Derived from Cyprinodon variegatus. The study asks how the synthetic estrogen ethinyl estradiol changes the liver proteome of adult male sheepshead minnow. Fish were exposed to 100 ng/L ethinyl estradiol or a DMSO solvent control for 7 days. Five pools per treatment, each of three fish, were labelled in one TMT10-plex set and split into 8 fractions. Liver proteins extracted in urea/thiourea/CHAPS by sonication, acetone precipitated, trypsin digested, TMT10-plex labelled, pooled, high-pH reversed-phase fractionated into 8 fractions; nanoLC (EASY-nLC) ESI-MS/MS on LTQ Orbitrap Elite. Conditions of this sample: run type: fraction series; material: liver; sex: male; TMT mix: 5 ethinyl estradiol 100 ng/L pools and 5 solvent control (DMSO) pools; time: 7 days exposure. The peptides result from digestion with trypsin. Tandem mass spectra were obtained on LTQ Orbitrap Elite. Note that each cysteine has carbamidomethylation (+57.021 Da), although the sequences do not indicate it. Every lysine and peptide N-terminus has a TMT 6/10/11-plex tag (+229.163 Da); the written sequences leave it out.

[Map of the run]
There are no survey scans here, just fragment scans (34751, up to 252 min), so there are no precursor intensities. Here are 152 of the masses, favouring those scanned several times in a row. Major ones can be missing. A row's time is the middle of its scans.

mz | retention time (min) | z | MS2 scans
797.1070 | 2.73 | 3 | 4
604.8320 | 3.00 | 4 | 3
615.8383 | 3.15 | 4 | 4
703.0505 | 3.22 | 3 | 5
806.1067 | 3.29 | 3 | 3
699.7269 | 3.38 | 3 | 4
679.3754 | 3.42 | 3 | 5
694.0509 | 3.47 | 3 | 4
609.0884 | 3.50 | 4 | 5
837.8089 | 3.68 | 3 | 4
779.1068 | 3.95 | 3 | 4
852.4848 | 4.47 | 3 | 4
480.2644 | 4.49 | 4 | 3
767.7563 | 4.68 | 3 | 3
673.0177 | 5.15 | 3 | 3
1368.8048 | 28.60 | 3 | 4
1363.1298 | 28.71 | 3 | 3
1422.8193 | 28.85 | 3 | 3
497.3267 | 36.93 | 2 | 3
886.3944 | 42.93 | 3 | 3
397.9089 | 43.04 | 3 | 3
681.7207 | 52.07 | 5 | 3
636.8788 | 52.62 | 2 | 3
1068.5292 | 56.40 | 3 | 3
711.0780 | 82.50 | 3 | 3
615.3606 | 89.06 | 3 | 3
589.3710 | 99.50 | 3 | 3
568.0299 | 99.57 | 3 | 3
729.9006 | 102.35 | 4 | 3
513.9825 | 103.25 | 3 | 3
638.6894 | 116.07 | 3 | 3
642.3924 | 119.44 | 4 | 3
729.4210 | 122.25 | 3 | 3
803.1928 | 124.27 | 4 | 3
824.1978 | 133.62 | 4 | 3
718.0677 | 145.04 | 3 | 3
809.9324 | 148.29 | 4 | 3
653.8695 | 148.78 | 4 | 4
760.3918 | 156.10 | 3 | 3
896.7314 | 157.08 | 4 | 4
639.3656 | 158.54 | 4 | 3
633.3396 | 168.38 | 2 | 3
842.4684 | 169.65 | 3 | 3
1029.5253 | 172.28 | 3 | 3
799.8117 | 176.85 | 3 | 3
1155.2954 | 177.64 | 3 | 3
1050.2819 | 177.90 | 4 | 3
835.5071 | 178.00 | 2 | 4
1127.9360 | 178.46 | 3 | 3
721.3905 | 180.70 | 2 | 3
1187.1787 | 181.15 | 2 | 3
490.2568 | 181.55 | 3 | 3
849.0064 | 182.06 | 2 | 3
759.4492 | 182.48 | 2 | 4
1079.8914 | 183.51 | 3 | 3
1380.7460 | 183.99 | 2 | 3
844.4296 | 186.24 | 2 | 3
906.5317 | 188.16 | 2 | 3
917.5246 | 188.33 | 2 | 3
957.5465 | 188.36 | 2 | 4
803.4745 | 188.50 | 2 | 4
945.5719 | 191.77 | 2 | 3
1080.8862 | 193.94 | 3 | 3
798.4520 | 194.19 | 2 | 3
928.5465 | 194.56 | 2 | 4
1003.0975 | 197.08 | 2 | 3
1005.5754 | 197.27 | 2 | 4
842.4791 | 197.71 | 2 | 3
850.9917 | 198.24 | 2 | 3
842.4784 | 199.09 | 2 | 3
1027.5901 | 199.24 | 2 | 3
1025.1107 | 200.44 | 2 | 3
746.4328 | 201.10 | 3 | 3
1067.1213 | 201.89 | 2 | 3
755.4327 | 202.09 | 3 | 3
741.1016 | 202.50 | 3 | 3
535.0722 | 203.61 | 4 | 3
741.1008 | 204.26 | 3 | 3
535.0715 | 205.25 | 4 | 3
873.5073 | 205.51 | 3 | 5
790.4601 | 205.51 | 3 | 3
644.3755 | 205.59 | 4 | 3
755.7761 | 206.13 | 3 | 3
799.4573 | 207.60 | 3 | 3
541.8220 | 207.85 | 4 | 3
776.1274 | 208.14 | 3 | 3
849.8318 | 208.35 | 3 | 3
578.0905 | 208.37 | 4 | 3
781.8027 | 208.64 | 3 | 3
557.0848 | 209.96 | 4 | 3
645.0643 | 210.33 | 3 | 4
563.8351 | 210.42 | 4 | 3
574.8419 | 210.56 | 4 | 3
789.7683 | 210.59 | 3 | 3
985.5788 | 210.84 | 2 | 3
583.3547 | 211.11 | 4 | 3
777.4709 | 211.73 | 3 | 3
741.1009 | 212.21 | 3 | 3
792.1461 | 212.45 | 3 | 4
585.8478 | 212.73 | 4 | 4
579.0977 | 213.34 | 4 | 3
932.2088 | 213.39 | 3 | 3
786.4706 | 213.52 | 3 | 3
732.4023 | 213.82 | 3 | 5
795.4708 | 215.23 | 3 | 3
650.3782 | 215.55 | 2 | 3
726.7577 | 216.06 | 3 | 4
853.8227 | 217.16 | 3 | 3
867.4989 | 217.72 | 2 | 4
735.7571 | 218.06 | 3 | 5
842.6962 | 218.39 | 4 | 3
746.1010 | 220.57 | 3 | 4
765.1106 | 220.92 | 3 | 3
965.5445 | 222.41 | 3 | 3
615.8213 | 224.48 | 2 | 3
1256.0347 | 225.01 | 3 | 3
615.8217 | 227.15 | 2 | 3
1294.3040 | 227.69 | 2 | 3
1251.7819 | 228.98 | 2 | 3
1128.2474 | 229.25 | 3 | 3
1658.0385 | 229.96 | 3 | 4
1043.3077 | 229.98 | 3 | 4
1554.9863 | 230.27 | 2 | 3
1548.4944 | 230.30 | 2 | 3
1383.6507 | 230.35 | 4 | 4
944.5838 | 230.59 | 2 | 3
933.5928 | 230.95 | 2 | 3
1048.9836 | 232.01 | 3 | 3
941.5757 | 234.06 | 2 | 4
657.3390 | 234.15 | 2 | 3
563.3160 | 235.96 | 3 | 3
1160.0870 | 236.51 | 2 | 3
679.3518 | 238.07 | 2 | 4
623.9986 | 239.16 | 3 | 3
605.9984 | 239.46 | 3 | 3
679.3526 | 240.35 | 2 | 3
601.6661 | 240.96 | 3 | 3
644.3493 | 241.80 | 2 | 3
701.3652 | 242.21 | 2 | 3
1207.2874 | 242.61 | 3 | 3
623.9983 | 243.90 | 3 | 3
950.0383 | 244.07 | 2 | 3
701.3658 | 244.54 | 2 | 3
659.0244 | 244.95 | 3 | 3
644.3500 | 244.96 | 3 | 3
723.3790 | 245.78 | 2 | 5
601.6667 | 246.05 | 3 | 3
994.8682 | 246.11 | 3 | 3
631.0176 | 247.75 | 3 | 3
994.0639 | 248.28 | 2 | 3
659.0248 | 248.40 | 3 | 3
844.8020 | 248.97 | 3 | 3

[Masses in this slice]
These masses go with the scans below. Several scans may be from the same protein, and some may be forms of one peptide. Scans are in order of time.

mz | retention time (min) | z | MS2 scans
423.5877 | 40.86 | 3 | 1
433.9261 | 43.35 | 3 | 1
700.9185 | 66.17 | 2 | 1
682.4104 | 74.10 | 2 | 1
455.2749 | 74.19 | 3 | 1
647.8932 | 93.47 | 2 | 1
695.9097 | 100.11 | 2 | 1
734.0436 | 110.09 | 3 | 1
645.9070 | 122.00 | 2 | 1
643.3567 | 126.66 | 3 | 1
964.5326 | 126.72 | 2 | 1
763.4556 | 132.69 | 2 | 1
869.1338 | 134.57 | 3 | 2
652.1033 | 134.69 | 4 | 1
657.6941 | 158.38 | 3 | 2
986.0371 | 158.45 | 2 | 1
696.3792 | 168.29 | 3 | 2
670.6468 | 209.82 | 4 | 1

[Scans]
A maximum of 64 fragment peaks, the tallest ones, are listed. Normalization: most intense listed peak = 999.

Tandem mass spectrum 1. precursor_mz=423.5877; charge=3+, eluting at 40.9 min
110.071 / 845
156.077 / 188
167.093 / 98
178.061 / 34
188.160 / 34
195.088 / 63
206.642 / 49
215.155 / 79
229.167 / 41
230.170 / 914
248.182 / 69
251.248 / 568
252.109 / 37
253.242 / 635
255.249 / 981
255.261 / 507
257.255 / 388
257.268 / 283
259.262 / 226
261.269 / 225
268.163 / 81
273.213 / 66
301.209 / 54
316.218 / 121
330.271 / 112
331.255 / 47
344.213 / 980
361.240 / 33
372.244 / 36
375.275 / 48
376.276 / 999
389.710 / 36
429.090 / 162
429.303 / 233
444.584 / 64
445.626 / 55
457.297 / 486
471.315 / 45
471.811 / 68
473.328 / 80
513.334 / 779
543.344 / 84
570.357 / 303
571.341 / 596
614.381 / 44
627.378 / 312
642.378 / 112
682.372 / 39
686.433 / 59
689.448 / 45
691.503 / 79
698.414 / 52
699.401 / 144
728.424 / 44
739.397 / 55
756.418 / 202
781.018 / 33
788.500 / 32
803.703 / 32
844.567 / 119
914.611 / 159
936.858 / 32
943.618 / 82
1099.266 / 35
Proposed peptides: {"NINAGGHK": 0.99}
Peak annotations: immonium H = 110.071, GH-CO internal = 167.093, GH internal = 195.088, cleaved tag = 230.170, GGH internal = 252.109, a(1) = 316.218, b(1) = 344.213, y(1) = 376.276, a(2) = 429.303, b(2) = 457.297, y(2) = 513.334, a(3) = 543.344, y(3) = 570.357, b(3) = 571.341, a(4) = 614.381, y(4) = 627.378, b(4) = 642.378, b(5)-NH3 = 682.372, y(5) = 698.414, b(5) = 699.401, a(6) = 728.424, b(6)-NH3 = 739.397, b(6) = 756.418

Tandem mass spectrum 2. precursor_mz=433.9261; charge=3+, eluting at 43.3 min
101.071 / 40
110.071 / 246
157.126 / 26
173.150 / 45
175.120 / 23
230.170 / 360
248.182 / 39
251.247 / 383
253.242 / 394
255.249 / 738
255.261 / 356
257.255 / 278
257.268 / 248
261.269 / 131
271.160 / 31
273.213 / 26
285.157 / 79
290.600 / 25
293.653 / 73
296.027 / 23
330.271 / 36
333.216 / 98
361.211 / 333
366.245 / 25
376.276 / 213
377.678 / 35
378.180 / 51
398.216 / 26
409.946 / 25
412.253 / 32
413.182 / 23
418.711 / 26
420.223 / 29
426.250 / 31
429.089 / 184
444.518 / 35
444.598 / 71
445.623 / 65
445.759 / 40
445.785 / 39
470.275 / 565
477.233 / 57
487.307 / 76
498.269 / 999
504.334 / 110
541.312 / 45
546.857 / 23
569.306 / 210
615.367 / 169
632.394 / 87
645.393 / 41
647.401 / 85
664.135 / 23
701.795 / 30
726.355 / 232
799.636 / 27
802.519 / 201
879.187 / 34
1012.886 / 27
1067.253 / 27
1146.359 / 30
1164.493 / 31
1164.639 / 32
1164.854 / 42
Proposed peptides: {"MHAVQQK": 0.99}
Peak annotations: immonium Q = 101.071, immonium H = 110.071, cleaved tag = 230.170, b(3)^2 = 285.157, a(1) = 333.216, b(1) = 361.211, y(1) = 376.276, y(2)-NH3 = 487.307, b(2) = 498.269, y(2) = 504.334, a(3) = 541.312, b(3) = 569.306, y(3)-NH3 = 615.367, y(3) = 632.394

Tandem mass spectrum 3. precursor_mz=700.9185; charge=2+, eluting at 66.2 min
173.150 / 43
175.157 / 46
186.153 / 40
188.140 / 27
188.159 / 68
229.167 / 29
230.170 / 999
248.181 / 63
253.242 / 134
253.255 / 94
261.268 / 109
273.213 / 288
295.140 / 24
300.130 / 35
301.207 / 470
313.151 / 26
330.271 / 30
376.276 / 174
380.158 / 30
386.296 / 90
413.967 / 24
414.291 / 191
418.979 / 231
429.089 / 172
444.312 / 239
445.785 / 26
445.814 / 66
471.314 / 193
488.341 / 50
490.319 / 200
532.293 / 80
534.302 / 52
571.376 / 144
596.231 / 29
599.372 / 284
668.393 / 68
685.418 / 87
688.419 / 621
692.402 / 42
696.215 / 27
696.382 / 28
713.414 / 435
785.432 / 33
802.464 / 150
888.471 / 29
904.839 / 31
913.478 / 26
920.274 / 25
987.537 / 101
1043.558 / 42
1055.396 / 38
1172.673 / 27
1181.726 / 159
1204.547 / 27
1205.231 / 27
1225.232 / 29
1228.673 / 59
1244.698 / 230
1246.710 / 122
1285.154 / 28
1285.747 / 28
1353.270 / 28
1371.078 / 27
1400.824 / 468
Proposed peptides: {"ALGQNPTNK": 0.99}
Peak annotations: cleaved tag = 230.170, a(1) = 273.213, NPT-H2O internal = 295.140, GQN internal = 300.130, b(1) = 301.207, NPT internal = 313.151, y(1) = 376.276, a(2) = 386.296, b(2) = 414.291, b(3) = 471.314, y(2) = 490.319, a(4) = 571.376, b(4) = 599.372, a(5) = 685.418, y(4) = 688.419, precursor-NH3^2 = 692.402, b(5)-NH3 = 696.382, b(5) = 713.414, y(5)-NH3 = 785.432, y(5) = 802.464, y(7) = 987.537, precursor = 1400.824

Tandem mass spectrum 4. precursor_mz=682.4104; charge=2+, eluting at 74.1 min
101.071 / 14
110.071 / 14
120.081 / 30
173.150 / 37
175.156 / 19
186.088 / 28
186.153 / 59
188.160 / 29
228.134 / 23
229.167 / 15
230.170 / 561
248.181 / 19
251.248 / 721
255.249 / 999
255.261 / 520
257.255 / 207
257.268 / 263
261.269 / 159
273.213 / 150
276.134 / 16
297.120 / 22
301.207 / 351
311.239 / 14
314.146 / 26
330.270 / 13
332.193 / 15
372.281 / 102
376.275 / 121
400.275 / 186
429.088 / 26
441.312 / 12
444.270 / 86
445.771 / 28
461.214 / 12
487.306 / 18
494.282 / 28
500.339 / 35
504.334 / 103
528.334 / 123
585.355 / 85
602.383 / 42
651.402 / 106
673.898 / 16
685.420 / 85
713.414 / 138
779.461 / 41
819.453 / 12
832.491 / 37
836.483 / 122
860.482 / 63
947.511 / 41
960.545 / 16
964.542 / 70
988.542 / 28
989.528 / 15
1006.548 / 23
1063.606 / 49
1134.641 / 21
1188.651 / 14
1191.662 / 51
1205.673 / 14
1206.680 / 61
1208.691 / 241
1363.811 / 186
Proposed peptides: {"AVQGQFQK": 0.99}
Peak annotations: immonium Q = 101.071, immonium F = 120.081, cleaved tag = 230.170, a(1) = 273.213, b(1) = 301.207, QGQ internal = 314.146, a(2) = 372.281, y(1) = 376.275, b(2) = 400.275, QGQF internal = 461.214, y(2)-NH3 = 487.306, a(3) = 500.339, y(2) = 504.334, b(3) = 528.334, b(4) = 585.355, y(3) = 651.402, precursor-NH3^2 = 673.898, a(5) = 685.420, b(5) = 713.414, y(4) = 779.461, y(5)-NH3 = 819.453, a(6) = 832.491, y(5) = 836.483, b(6) = 860.482, y(6)-NH3 = 947.511, a(7) = 960.545, y(6) = 964.542, b(7) = 988.542, y(7) = 1063.606, precursor = 1363.811

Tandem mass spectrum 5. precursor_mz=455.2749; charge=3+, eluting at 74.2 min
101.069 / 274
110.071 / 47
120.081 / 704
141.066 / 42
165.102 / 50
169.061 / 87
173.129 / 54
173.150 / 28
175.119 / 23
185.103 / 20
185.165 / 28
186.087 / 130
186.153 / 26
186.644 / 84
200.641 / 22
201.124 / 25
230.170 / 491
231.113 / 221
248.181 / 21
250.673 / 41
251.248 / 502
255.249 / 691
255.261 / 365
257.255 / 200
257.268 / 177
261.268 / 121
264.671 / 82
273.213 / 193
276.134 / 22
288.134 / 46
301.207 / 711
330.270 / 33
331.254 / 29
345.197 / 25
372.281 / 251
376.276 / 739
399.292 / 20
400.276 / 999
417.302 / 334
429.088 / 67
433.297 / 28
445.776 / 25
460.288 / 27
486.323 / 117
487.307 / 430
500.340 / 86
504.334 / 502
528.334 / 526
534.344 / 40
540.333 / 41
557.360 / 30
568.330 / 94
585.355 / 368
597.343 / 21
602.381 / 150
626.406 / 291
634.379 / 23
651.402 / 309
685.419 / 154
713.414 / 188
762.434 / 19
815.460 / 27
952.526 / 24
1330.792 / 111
The same neutral mass as scan 4, in a different charge state and at about the same time. The peaks in common include that scan's b(1), b(2), b(3), b(4), b(5), y(1), y(2) and y(3).
Proposed peptides: {"AVQGQFQK": 0.99}
Peak annotations: immonium Q = 101.069, immonium F = 120.081, QG internal = 186.087, cleaved tag = 230.170, a(1) = 273.213, QF internal = 276.134, b(1) = 301.207, a(2) = 372.281, y(1) = 376.276, b(2) = 400.276, y(2)-H2O = 486.323, y(2)-NH3 = 487.307, a(3) = 500.340, y(2) = 504.334, b(3) = 528.334, a(4) = 557.360, b(4)-NH3 = 568.330, b(4) = 585.355, y(3)-NH3 = 634.379, y(3) = 651.402, a(5) = 685.419, b(5) = 713.414, y(4)-NH3 = 762.434

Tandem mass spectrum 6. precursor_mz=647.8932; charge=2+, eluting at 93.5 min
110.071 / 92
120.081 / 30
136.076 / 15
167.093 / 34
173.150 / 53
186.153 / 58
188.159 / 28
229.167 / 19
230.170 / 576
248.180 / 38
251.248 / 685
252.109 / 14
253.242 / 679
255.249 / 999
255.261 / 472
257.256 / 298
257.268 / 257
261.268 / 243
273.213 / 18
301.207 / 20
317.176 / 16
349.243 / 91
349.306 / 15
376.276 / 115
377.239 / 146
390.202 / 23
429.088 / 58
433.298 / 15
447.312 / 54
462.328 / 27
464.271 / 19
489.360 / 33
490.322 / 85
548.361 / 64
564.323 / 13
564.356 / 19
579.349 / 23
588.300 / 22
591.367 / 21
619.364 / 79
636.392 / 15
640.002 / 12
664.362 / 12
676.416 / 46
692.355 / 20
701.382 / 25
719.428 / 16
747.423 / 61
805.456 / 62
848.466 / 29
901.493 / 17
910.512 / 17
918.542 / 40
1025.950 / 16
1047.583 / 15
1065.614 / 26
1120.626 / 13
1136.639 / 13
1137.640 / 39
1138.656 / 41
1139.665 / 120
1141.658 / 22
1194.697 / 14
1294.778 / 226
Proposed peptides: {"FLEQTAK": 0.90}
Peak annotations: immonium F = 120.081, cleaved tag = 230.170, a(1) = 349.243, y(1) = 376.276, b(1) = 377.239, y(2) = 447.312, a(2) = 462.328, b(2) = 490.322, y(3) = 548.361, a(3) = 591.367, b(3) = 619.364, y(4) = 676.416, a(4) = 719.428, b(4) = 747.423, y(5) = 805.456, b(5) = 848.466, b(6)-H2O = 901.493, y(6) = 918.542, precursor = 1294.778

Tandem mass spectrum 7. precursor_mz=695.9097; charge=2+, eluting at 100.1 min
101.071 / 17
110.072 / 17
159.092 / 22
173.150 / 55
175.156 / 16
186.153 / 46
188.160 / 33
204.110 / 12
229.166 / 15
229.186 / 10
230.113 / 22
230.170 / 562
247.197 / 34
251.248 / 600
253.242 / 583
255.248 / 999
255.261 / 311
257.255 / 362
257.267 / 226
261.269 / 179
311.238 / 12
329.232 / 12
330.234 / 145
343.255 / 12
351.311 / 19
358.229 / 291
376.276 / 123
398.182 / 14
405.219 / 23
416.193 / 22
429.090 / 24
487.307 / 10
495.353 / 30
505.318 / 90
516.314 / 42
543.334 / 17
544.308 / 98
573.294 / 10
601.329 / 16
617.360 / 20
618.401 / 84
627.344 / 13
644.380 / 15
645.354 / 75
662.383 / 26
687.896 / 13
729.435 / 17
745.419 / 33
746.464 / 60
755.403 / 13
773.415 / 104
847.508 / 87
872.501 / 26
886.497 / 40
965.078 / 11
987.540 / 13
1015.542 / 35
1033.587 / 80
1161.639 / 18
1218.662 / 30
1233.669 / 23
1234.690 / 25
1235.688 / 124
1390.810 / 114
Proposed peptides: {"QWTQLEK": 0.99}
Peak annotations: immonium Q = 101.071, immonium W = 159.092, cleaved tag = 230.170, a(1) = 330.234, b(1) = 358.229, y(1) = 376.276, WTQ-H2O internal = 398.182, WTQ internal = 416.193, y(2)-H2O = 487.307, y(2) = 505.318, a(2) = 516.314, b(2) = 544.308, a(3) = 617.360, y(3) = 618.401, b(3)-H2O = 627.344, b(3) = 645.354, y(4)-NH3 = 729.435, a(4) = 745.419, y(4) = 746.464, b(4)-H2O = 755.403, b(4) = 773.415, y(5) = 847.508, b(5) = 886.497, a(6) = 987.540, b(6) = 1015.542, y(6) = 1033.587, precursor = 1390.810

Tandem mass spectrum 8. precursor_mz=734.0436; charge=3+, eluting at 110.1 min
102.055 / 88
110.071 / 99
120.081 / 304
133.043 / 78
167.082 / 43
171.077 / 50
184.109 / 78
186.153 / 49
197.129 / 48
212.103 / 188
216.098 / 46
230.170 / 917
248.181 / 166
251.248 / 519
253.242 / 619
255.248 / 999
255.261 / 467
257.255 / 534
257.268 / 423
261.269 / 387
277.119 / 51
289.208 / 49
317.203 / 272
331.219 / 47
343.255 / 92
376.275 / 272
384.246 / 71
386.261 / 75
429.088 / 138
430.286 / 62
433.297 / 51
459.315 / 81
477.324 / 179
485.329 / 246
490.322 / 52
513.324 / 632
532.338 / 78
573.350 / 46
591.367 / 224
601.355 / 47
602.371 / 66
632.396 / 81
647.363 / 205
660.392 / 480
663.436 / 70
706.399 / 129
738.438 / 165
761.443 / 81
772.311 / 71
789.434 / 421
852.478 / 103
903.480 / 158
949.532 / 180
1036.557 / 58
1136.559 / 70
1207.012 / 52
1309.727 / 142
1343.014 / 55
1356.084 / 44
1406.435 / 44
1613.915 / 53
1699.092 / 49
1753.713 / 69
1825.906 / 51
Proposed peptides: {"SPVFENTCSPNFNTK": 0.99}
Peak annotations: immonium E = 102.055, immonium F = 120.081, immonium C(cam) = 133.043, cleaved tag = 230.170, a(1) = 289.208, b(1) = 317.203, y(1) = 376.275, a(2) = 386.261, y(2)-H2O = 459.315, y(2) = 477.324, a(3) = 485.329, b(3) = 513.324, y(3) = 591.367, a(4) = 632.396, b(4) = 660.392, y(4) = 738.438, a(5) = 761.443, b(5) = 789.434, y(5) = 852.478, b(6) = 903.480, y(6) = 949.532, y(7) = 1036.557

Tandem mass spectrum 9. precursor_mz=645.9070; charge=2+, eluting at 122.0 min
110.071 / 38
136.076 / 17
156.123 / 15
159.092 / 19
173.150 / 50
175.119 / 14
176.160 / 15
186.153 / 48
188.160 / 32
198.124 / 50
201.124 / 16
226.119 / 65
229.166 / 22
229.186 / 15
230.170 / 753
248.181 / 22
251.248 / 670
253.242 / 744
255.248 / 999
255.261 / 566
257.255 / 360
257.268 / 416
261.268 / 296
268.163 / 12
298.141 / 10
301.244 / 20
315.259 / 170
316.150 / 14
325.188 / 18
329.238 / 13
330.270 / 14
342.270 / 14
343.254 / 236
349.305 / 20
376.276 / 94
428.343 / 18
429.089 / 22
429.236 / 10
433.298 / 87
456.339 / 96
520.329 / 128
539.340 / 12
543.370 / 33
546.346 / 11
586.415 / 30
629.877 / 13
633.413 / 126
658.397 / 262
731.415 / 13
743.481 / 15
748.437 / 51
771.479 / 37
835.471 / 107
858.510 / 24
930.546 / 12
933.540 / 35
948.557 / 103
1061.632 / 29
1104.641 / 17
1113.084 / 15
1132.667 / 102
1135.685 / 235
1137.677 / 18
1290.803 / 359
Proposed peptides: {"LLSDLSGK": 0.99}
Peak annotations: cleaved tag = 230.170, LSD-H2O internal = 298.141, a(1) = 315.259, LSD internal = 316.150, b(1) = 343.254, y(1) = 376.276, a(2) = 428.343, LSDL internal = 429.236, y(2) = 433.298, b(2) = 456.339, y(3) = 520.329, b(3) = 543.370, y(4) = 633.413, b(4) = 658.397, y(5)-NH3 = 731.415, a(5) = 743.481, y(5) = 748.437, b(5) = 771.479, y(6) = 835.471, b(6) = 858.510, y(7)-H2O = 930.546, y(7) = 948.557, precursor = 1290.803

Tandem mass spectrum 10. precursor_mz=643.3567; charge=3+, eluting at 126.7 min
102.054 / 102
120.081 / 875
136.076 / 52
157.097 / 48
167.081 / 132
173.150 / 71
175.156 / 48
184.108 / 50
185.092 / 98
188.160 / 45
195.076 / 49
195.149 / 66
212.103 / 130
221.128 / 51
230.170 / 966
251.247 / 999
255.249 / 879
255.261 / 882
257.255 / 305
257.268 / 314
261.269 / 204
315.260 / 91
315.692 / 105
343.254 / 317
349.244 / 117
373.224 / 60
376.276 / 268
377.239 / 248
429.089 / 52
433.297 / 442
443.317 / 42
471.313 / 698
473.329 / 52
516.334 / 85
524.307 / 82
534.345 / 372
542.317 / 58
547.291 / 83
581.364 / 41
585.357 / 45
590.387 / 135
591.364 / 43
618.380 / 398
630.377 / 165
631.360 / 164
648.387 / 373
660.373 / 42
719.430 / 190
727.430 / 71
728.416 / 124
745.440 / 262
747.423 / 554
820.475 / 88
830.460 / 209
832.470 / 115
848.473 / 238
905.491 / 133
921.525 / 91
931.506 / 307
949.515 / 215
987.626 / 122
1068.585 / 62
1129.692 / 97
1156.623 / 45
Proposed peptides: {"LQFETTFSPNTGK": 0.99}
Peak annotations: immonium E = 102.054, immonium F = 120.081, SP-CO internal = 157.097, SP-H2O internal = 167.081, PN-CO internal = 184.108, SP internal = 185.092, PN internal = 212.103, cleaved tag = 230.170, a(1) = 315.260, y(4)-H2O^2 = 315.692, b(1) = 343.254, y(5)^2 = 373.224, y(1) = 376.276, y(2) = 433.297, a(2) = 443.317, b(2) = 471.313, y(3)-H2O = 516.334, y(3) = 534.345, a(3) = 590.387, b(3) = 618.380, y(4)-H2O = 630.377, y(4)-NH3 = 631.360, y(4) = 648.387, a(4) = 719.430, y(5)-H2O = 727.430, y(5)-NH3 = 728.416, y(5) = 745.440, b(4) = 747.423, a(5) = 820.475, b(5)-H2O = 830.460, y(6) = 832.470, b(5) = 848.473, a(6) = 921.525, b(6)-H2O = 931.506, b(6) = 949.515

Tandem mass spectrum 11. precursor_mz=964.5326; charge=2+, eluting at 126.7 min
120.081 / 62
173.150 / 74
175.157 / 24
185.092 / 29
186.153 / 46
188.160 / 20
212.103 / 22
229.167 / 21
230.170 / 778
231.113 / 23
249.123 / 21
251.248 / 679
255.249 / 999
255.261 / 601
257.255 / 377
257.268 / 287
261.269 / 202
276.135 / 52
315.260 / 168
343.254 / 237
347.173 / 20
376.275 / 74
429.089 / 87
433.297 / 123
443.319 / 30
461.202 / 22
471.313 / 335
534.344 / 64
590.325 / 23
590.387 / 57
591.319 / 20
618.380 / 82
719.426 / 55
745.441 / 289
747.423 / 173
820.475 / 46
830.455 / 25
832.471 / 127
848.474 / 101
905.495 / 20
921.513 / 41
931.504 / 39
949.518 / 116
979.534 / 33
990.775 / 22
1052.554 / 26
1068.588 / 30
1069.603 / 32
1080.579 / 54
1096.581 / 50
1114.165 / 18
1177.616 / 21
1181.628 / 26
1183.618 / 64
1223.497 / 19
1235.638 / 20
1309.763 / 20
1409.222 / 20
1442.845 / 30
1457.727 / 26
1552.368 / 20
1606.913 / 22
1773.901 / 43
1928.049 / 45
The same neutral mass as scan 10, in a different charge state and at about the same time. Recurring here: scan 10's b(4), b(5), b(6), y(1), y(2), y(3), y(5) and y(6).
Proposed peptides: {"LQFETTFSPNTGK": 0.99}
Peak annotations: immonium F = 120.081, cleaved tag = 230.170, a(1) = 315.260, b(1) = 343.254, y(1) = 376.275, y(2) = 433.297, a(2) = 443.319, b(2) = 471.313, y(3) = 534.344, a(3) = 590.387, y(9)^2 = 591.319, b(3) = 618.380, a(4) = 719.426, y(5) = 745.441, b(4) = 747.423, a(5) = 820.475, b(5)-H2O = 830.455, y(6) = 832.471, b(5) = 848.474, b(6)-H2O = 931.504, b(6) = 949.518, y(7) = 979.534, a(7) = 1068.588, y(8) = 1080.579, b(7) = 1096.581, y(9) = 1181.628, b(8) = 1183.618, precursor = 1928.049

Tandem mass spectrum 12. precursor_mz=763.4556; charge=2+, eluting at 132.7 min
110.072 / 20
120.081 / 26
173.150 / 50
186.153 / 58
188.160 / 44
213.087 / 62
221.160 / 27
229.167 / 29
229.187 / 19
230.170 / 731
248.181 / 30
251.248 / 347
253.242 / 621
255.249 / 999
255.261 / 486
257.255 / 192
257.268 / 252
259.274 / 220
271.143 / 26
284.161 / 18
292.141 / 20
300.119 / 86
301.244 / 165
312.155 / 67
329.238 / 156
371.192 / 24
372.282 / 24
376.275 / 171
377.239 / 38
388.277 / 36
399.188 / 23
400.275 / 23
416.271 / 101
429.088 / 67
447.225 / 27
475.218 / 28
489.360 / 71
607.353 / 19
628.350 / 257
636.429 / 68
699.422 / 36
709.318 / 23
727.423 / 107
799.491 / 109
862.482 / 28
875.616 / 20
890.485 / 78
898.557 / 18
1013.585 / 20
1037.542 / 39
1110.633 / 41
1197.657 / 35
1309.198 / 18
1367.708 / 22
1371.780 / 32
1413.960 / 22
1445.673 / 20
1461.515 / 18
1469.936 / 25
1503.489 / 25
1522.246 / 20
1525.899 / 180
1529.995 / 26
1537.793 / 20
Proposed peptides: {"VSPDVYFIK": 0.99}
Peak annotations: immonium F = 120.081, cleaved tag = 230.170, SPD internal = 300.119, a(1) = 301.244, PDV internal = 312.155, b(1) = 329.238, y(1) = 376.275, a(2) = 388.277, SPDV internal = 399.188, b(2) = 416.271, PDVY internal = 475.218, y(2) = 489.360, b(4) = 628.350, y(3) = 636.429, a(5) = 699.422, b(5) = 727.423, y(4) = 799.491, a(6) = 862.482, b(6) = 890.485, y(5) = 898.557, y(6) = 1013.585, b(7) = 1037.542, y(7) = 1110.633, y(8) = 1197.657, precursor = 1525.899

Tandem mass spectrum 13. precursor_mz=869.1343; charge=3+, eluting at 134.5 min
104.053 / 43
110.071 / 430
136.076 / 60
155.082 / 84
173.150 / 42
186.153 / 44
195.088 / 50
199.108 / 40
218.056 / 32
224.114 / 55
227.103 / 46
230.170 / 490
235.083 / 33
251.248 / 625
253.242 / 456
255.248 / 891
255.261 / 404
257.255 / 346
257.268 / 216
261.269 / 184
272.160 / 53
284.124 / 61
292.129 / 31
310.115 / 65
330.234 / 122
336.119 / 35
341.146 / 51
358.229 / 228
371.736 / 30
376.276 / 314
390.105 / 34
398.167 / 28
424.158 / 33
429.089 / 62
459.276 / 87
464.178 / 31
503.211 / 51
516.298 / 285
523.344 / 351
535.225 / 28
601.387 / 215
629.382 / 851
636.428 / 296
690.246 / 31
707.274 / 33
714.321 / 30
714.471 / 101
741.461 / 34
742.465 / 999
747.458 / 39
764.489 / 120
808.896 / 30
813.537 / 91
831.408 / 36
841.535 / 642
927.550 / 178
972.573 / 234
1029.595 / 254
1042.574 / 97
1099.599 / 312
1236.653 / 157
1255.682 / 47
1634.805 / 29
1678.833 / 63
Proposed peptides: {"QTGLLVMGPENHGDYQLFK": 0.99}
Peak annotations: immonium M = 104.053, immonium H = 110.071, immonium Y = 136.076, GP internal = 155.082, HG internal = 195.088, PE-CO internal = 199.108, PE internal = 227.103, cleaved tag = 230.170, TGL internal = 272.160, GPE internal = 284.124, YQ internal = 292.129, HGD internal = 310.115, a(1) = 330.234, GDY internal = 336.119, PEN internal = 341.146, b(1) = 358.229, y(1) = 376.276, GPEN internal = 398.167, NHGD internal = 424.158, b(2) = 459.276, GDYQ internal = 464.178, b(3) = 516.298, y(2) = 523.344, PENHG internal = 535.225, a(4) = 601.387, b(4) = 629.382, y(3) = 636.428, a(5) = 714.471, b(5) = 742.465, y(4)-NH3 = 747.458, y(4) = 764.489, y(12)-NH3^2 = 808.896, a(6) = 813.537, b(14)-NH3^2 = 831.408, b(6) = 841.535, y(5) = 927.550, b(7) = 972.573, b(8) = 1029.595, y(6) = 1042.574, y(7) = 1099.599, y(8) = 1236.653, b(10) = 1255.682, b(14) = 1678.833

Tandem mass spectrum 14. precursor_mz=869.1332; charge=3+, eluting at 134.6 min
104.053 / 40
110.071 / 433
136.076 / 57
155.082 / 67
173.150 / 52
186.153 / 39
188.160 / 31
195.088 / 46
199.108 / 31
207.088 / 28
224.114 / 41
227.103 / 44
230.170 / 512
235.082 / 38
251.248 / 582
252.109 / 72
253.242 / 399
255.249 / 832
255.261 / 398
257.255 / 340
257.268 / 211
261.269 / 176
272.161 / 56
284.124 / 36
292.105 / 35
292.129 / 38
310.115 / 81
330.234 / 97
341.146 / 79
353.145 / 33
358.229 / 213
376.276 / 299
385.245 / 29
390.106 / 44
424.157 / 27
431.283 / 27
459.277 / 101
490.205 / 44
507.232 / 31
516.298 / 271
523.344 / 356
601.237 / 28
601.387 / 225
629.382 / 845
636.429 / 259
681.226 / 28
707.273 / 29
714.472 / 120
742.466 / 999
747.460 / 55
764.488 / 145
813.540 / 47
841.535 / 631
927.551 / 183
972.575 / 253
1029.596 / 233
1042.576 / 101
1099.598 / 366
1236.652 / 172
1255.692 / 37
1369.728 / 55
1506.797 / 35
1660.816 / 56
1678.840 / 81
The same precursor as scan 13 and at about the same time. Recurring here: that scan's y(1), y(2), y(3), y(4), y(5), y(6), y(7) and y(8).
Proposed peptides: {"QTGLLVMGPENHGDYQLFK": 0.99}
Peak annotations: immonium M = 104.053, immonium H = 110.071, immonium Y = 136.076, GP internal = 155.082, HG internal = 195.088, PE-CO internal = 199.108, NH-CO internal = 224.114, PE internal = 227.103, cleaved tag = 230.170, NH internal = 252.109, TGL internal = 272.161, GPE internal = 284.124, YQ internal = 292.129, HGD internal = 310.115, a(1) = 330.234, PEN internal = 341.146, b(1) = 358.229, y(1) = 376.276, TGLL internal = 385.245, NHGD internal = 424.157, a(2) = 431.283, b(2) = 459.277, b(3) = 516.298, y(2) = 523.344, a(4) = 601.387, b(4) = 629.382, y(3) = 636.429, a(5) = 714.472, b(5) = 742.466, y(4)-NH3 = 747.460, y(4) = 764.488, a(6) = 813.540, b(6) = 841.535, y(5) = 927.551, b(7) = 972.575, b(8) = 1029.596, y(6) = 1042.576, y(7) = 1099.598, y(8) = 1236.652, b(10) = 1255.692, b(11) = 1369.728, b(12) = 1506.797, b(14) = 1678.840

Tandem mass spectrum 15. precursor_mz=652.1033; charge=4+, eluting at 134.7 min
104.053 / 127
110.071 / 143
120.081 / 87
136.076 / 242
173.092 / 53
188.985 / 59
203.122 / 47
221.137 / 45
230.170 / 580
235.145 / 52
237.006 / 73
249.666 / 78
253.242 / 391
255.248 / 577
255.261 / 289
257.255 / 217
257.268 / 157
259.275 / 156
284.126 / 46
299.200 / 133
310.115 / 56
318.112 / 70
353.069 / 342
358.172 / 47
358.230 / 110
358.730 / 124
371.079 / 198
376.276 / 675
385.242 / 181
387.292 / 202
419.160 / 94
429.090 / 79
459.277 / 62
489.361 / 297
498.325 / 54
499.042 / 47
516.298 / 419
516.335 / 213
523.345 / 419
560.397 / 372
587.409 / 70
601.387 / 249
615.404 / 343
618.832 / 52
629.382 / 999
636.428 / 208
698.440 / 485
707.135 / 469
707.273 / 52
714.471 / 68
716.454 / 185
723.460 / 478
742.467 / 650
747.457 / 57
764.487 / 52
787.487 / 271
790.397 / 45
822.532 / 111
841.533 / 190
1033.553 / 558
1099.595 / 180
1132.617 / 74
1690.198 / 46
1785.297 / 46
Same neutral mass as scan 13, at another charge and at about the same time. Shared peaks include scan 13's b(4), b(5), b(6), y(1), y(2), y(3), y(4) and y(7).
Proposed peptides: {"QTGLLVMGPENHGDYQLFK": 0.99}
Peak annotations: immonium M = 104.053, immonium H = 110.071, immonium F = 120.081, immonium Y = 136.076, cleaved tag = 230.170, GPE internal = 284.126, HGD internal = 310.115, b(1) = 358.230, y(1) = 376.276, TGLL internal = 385.242, b(2) = 459.277, b(3) = 516.298, y(2) = 523.345, a(4) = 601.387, y(8)^2 = 618.832, b(4) = 629.382, y(3) = 636.428, a(5) = 714.471, b(5) = 742.467, y(4)-NH3 = 747.457, y(4) = 764.487, b(6) = 841.533, y(7) = 1099.595

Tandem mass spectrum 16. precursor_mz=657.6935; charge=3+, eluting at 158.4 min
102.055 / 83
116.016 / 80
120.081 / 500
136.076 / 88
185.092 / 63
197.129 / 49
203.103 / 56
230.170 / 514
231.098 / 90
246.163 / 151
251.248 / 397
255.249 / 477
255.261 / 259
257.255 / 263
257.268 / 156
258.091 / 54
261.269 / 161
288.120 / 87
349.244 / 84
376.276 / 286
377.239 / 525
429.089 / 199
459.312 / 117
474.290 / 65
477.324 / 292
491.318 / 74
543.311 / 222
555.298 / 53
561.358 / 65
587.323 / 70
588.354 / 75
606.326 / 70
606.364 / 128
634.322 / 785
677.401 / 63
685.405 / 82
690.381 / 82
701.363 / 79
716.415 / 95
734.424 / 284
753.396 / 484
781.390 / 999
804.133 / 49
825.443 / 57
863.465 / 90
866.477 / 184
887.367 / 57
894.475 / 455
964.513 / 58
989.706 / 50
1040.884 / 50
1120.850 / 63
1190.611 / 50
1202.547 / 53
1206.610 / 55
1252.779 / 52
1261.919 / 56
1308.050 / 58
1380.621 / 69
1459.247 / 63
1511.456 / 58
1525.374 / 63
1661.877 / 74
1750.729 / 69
Proposed peptides: {"FPCFLLTEGAETK": 0.99}
Peak annotations: immonium E = 102.055, immonium F = 120.081, TE-CO internal = 203.103, cleaved tag = 230.170, TE internal = 231.098, PC internal = 258.091, TEG internal = 288.120, a(1) = 349.244, y(1) = 376.276, b(1) = 377.239, y(2)-H2O = 459.312, b(2) = 474.290, y(2) = 477.324, y(3)-H2O = 588.354, a(3) = 606.326, y(3) = 606.364, b(3) = 634.322, y(4) = 677.401, y(5)-H2O = 716.415, y(5) = 734.424, a(4) = 753.396, b(4) = 781.390, y(6) = 863.465, a(5) = 866.477, b(5) = 894.475, y(7) = 964.513

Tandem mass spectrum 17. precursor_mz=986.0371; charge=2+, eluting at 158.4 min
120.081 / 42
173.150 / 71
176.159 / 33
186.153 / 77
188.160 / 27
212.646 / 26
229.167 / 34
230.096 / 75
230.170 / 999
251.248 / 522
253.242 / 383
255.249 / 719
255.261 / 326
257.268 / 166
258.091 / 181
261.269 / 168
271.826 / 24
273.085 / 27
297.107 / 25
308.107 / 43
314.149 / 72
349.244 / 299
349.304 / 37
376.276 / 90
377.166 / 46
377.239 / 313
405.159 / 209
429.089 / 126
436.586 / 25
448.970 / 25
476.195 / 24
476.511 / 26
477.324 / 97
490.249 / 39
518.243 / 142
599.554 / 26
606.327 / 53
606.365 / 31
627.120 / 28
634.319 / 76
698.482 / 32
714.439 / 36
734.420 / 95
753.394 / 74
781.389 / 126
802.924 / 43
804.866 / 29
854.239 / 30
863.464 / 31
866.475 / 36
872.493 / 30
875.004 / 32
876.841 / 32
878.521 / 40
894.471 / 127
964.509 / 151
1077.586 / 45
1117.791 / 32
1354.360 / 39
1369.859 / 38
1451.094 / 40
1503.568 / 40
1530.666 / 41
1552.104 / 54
The same neutral mass as scan 16, at another charge and at about the same time. Shared peaks include that scan's b(4), b(5), y(1), y(2), y(3), y(5), y(6) and y(7).
Proposed peptides: {"FPCFLLTEGAETK": 0.99}
Peak annotations: immonium F = 120.081, cleaved tag = 230.170, a(1) = 349.244, y(1) = 376.276, b(1) = 377.239, PCF internal = 405.159, y(2) = 477.324, PCFL internal = 518.243, a(3) = 606.327, y(3) = 606.365, b(3) = 634.319, y(5) = 734.420, a(4) = 753.394, b(4) = 781.389, y(6) = 863.464, a(5) = 866.475, b(5) = 894.471, y(7) = 964.509, y(8) = 1077.586

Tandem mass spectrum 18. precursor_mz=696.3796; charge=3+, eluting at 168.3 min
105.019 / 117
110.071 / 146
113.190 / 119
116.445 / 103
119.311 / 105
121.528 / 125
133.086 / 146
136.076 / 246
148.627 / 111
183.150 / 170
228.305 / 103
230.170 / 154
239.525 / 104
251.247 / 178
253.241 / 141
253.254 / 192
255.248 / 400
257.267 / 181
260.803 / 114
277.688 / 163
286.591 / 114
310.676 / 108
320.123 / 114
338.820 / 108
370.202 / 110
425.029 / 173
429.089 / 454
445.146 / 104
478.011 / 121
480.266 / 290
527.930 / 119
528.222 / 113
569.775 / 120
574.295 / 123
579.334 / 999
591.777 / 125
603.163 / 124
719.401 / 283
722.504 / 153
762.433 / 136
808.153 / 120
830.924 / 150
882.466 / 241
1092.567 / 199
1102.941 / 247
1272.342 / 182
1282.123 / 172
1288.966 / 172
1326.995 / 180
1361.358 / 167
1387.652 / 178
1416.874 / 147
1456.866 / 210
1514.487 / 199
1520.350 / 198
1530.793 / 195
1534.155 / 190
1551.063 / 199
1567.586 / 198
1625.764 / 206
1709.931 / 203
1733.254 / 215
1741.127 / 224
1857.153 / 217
Proposed peptides: {"SYVPLTSDIYSSILSGR": 0.75}
Peak annotations: immonium Y = 136.076, cleaved tag = 230.170, b(2) = 480.266, b(3) = 579.334, y(7) = 719.401, y(8) = 882.466, b(8) = 1092.567

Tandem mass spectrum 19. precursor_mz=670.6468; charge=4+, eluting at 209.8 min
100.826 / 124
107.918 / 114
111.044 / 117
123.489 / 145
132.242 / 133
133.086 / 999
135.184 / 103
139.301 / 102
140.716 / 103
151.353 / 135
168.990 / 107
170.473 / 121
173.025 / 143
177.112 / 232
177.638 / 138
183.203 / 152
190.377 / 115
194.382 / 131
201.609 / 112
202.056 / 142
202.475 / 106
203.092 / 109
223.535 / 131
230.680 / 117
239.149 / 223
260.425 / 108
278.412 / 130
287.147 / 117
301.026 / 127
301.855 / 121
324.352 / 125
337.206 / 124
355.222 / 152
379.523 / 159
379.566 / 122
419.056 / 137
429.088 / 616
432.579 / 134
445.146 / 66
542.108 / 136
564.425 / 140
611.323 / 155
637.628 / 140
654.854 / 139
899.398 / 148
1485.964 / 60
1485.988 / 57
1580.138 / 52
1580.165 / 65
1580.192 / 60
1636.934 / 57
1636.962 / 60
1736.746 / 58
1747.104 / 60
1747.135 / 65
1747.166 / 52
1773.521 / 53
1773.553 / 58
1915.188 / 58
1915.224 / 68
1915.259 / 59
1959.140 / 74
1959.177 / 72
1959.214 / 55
Proposed peptides: unassigned

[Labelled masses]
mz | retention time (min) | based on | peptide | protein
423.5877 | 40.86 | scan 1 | NINAGGHK | Non-selective voltage-gated ion channel VDAC2 (A0A3Q2G6M1)
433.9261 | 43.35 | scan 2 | MHAVQQK | Calpain 5a (A0A3Q2CNS0)
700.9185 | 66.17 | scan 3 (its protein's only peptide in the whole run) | ALGQNPTNK | Myosin, light chain 1, alkali; skeletal, fast (A0A3Q2D5M7) (rests on one peptide)
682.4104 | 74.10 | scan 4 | AVQGQFQK | Peroxisomal sarcosine oxidase (A0A3Q2CPC8)
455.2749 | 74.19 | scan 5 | AVQGQFQK | Peroxisomal sarcosine oxidase (A0A3Q2CPC8)
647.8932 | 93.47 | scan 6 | FLEQTAK | Ubiquitin carboxyl-terminal hydrolase (A0A3Q2GR27)
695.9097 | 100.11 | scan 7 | QWTQLEK | Peroxisomal sarcosine oxidase (A0A3Q2CPC8)
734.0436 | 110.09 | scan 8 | SPVFENTCSPNFNTK | Calpain 5a (A0A3Q2CNS0)
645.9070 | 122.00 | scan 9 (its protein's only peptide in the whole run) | LLSDLSGK | Programmed cell death protein 4 (A0A3Q2CAU8) (rests on one peptide)
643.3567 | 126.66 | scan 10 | LQFETTFSPNTGK | Non-selective voltage-gated ion channel VDAC2 (A0A3Q2G6M1)
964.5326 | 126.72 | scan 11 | LQFETTFSPNTGK | Non-selective voltage-gated ion channel VDAC2 (A0A3Q2G6M1)
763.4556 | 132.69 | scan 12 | VSPDVYFIK | Ubiquitin carboxyl-terminal hydrolase (A0A3Q2GR27)
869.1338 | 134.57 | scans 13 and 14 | QTGLLVMGPENHGDYQLFK | Peroxisomal sarcosine oxidase (A0A3Q2CPC8)
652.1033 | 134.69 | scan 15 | QTGLLVMGPENHGDYQLFK | Peroxisomal sarcosine oxidase (A0A3Q2CPC8)
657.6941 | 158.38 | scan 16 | FPCFLLTEGAETK | Peroxisomal sarcosine oxidase (A0A3Q2CPC8)
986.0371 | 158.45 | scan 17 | FPCFLLTEGAETK | Peroxisomal sarcosine oxidase (A0A3Q2CPC8)
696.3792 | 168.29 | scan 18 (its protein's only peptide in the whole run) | SYVPLTSDIYSSILSGR (uncertain) | long-chain-fatty-acid--CoA ligase (A0A3Q2E1W4), if the peptide is right (rests on one peptide)
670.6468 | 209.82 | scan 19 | no label | -

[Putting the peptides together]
- Scans 1, 10 and 11: 2 peptides of Non-selective voltage-gated ion channel VDAC2 (A0A3Q2G6M1). These scans cover residues 97-109 and 267-274 of its 283 residues.
- Scans 2 and 8: 2 peptides of Calpain 5a (A0A3Q2CNS0). These scans cover residues 436-442 and 550-564 of its 637 residues.
- Scans 4, 5, 7, 13, 14, 15, 16 and 17: 4 peptides of Peroxisomal sarcosine oxidase (A0A3Q2CPC8). These scans cover residues 73-79, 88-106, 156-163 and 242-254 of its 388 residues.
- Scans 6 and 12: 2 peptides of Ubiquitin carboxyl-terminal hydrolase (A0A3Q2GR27). These scans cover residues 76-84 and 118-124 of its 228 residues.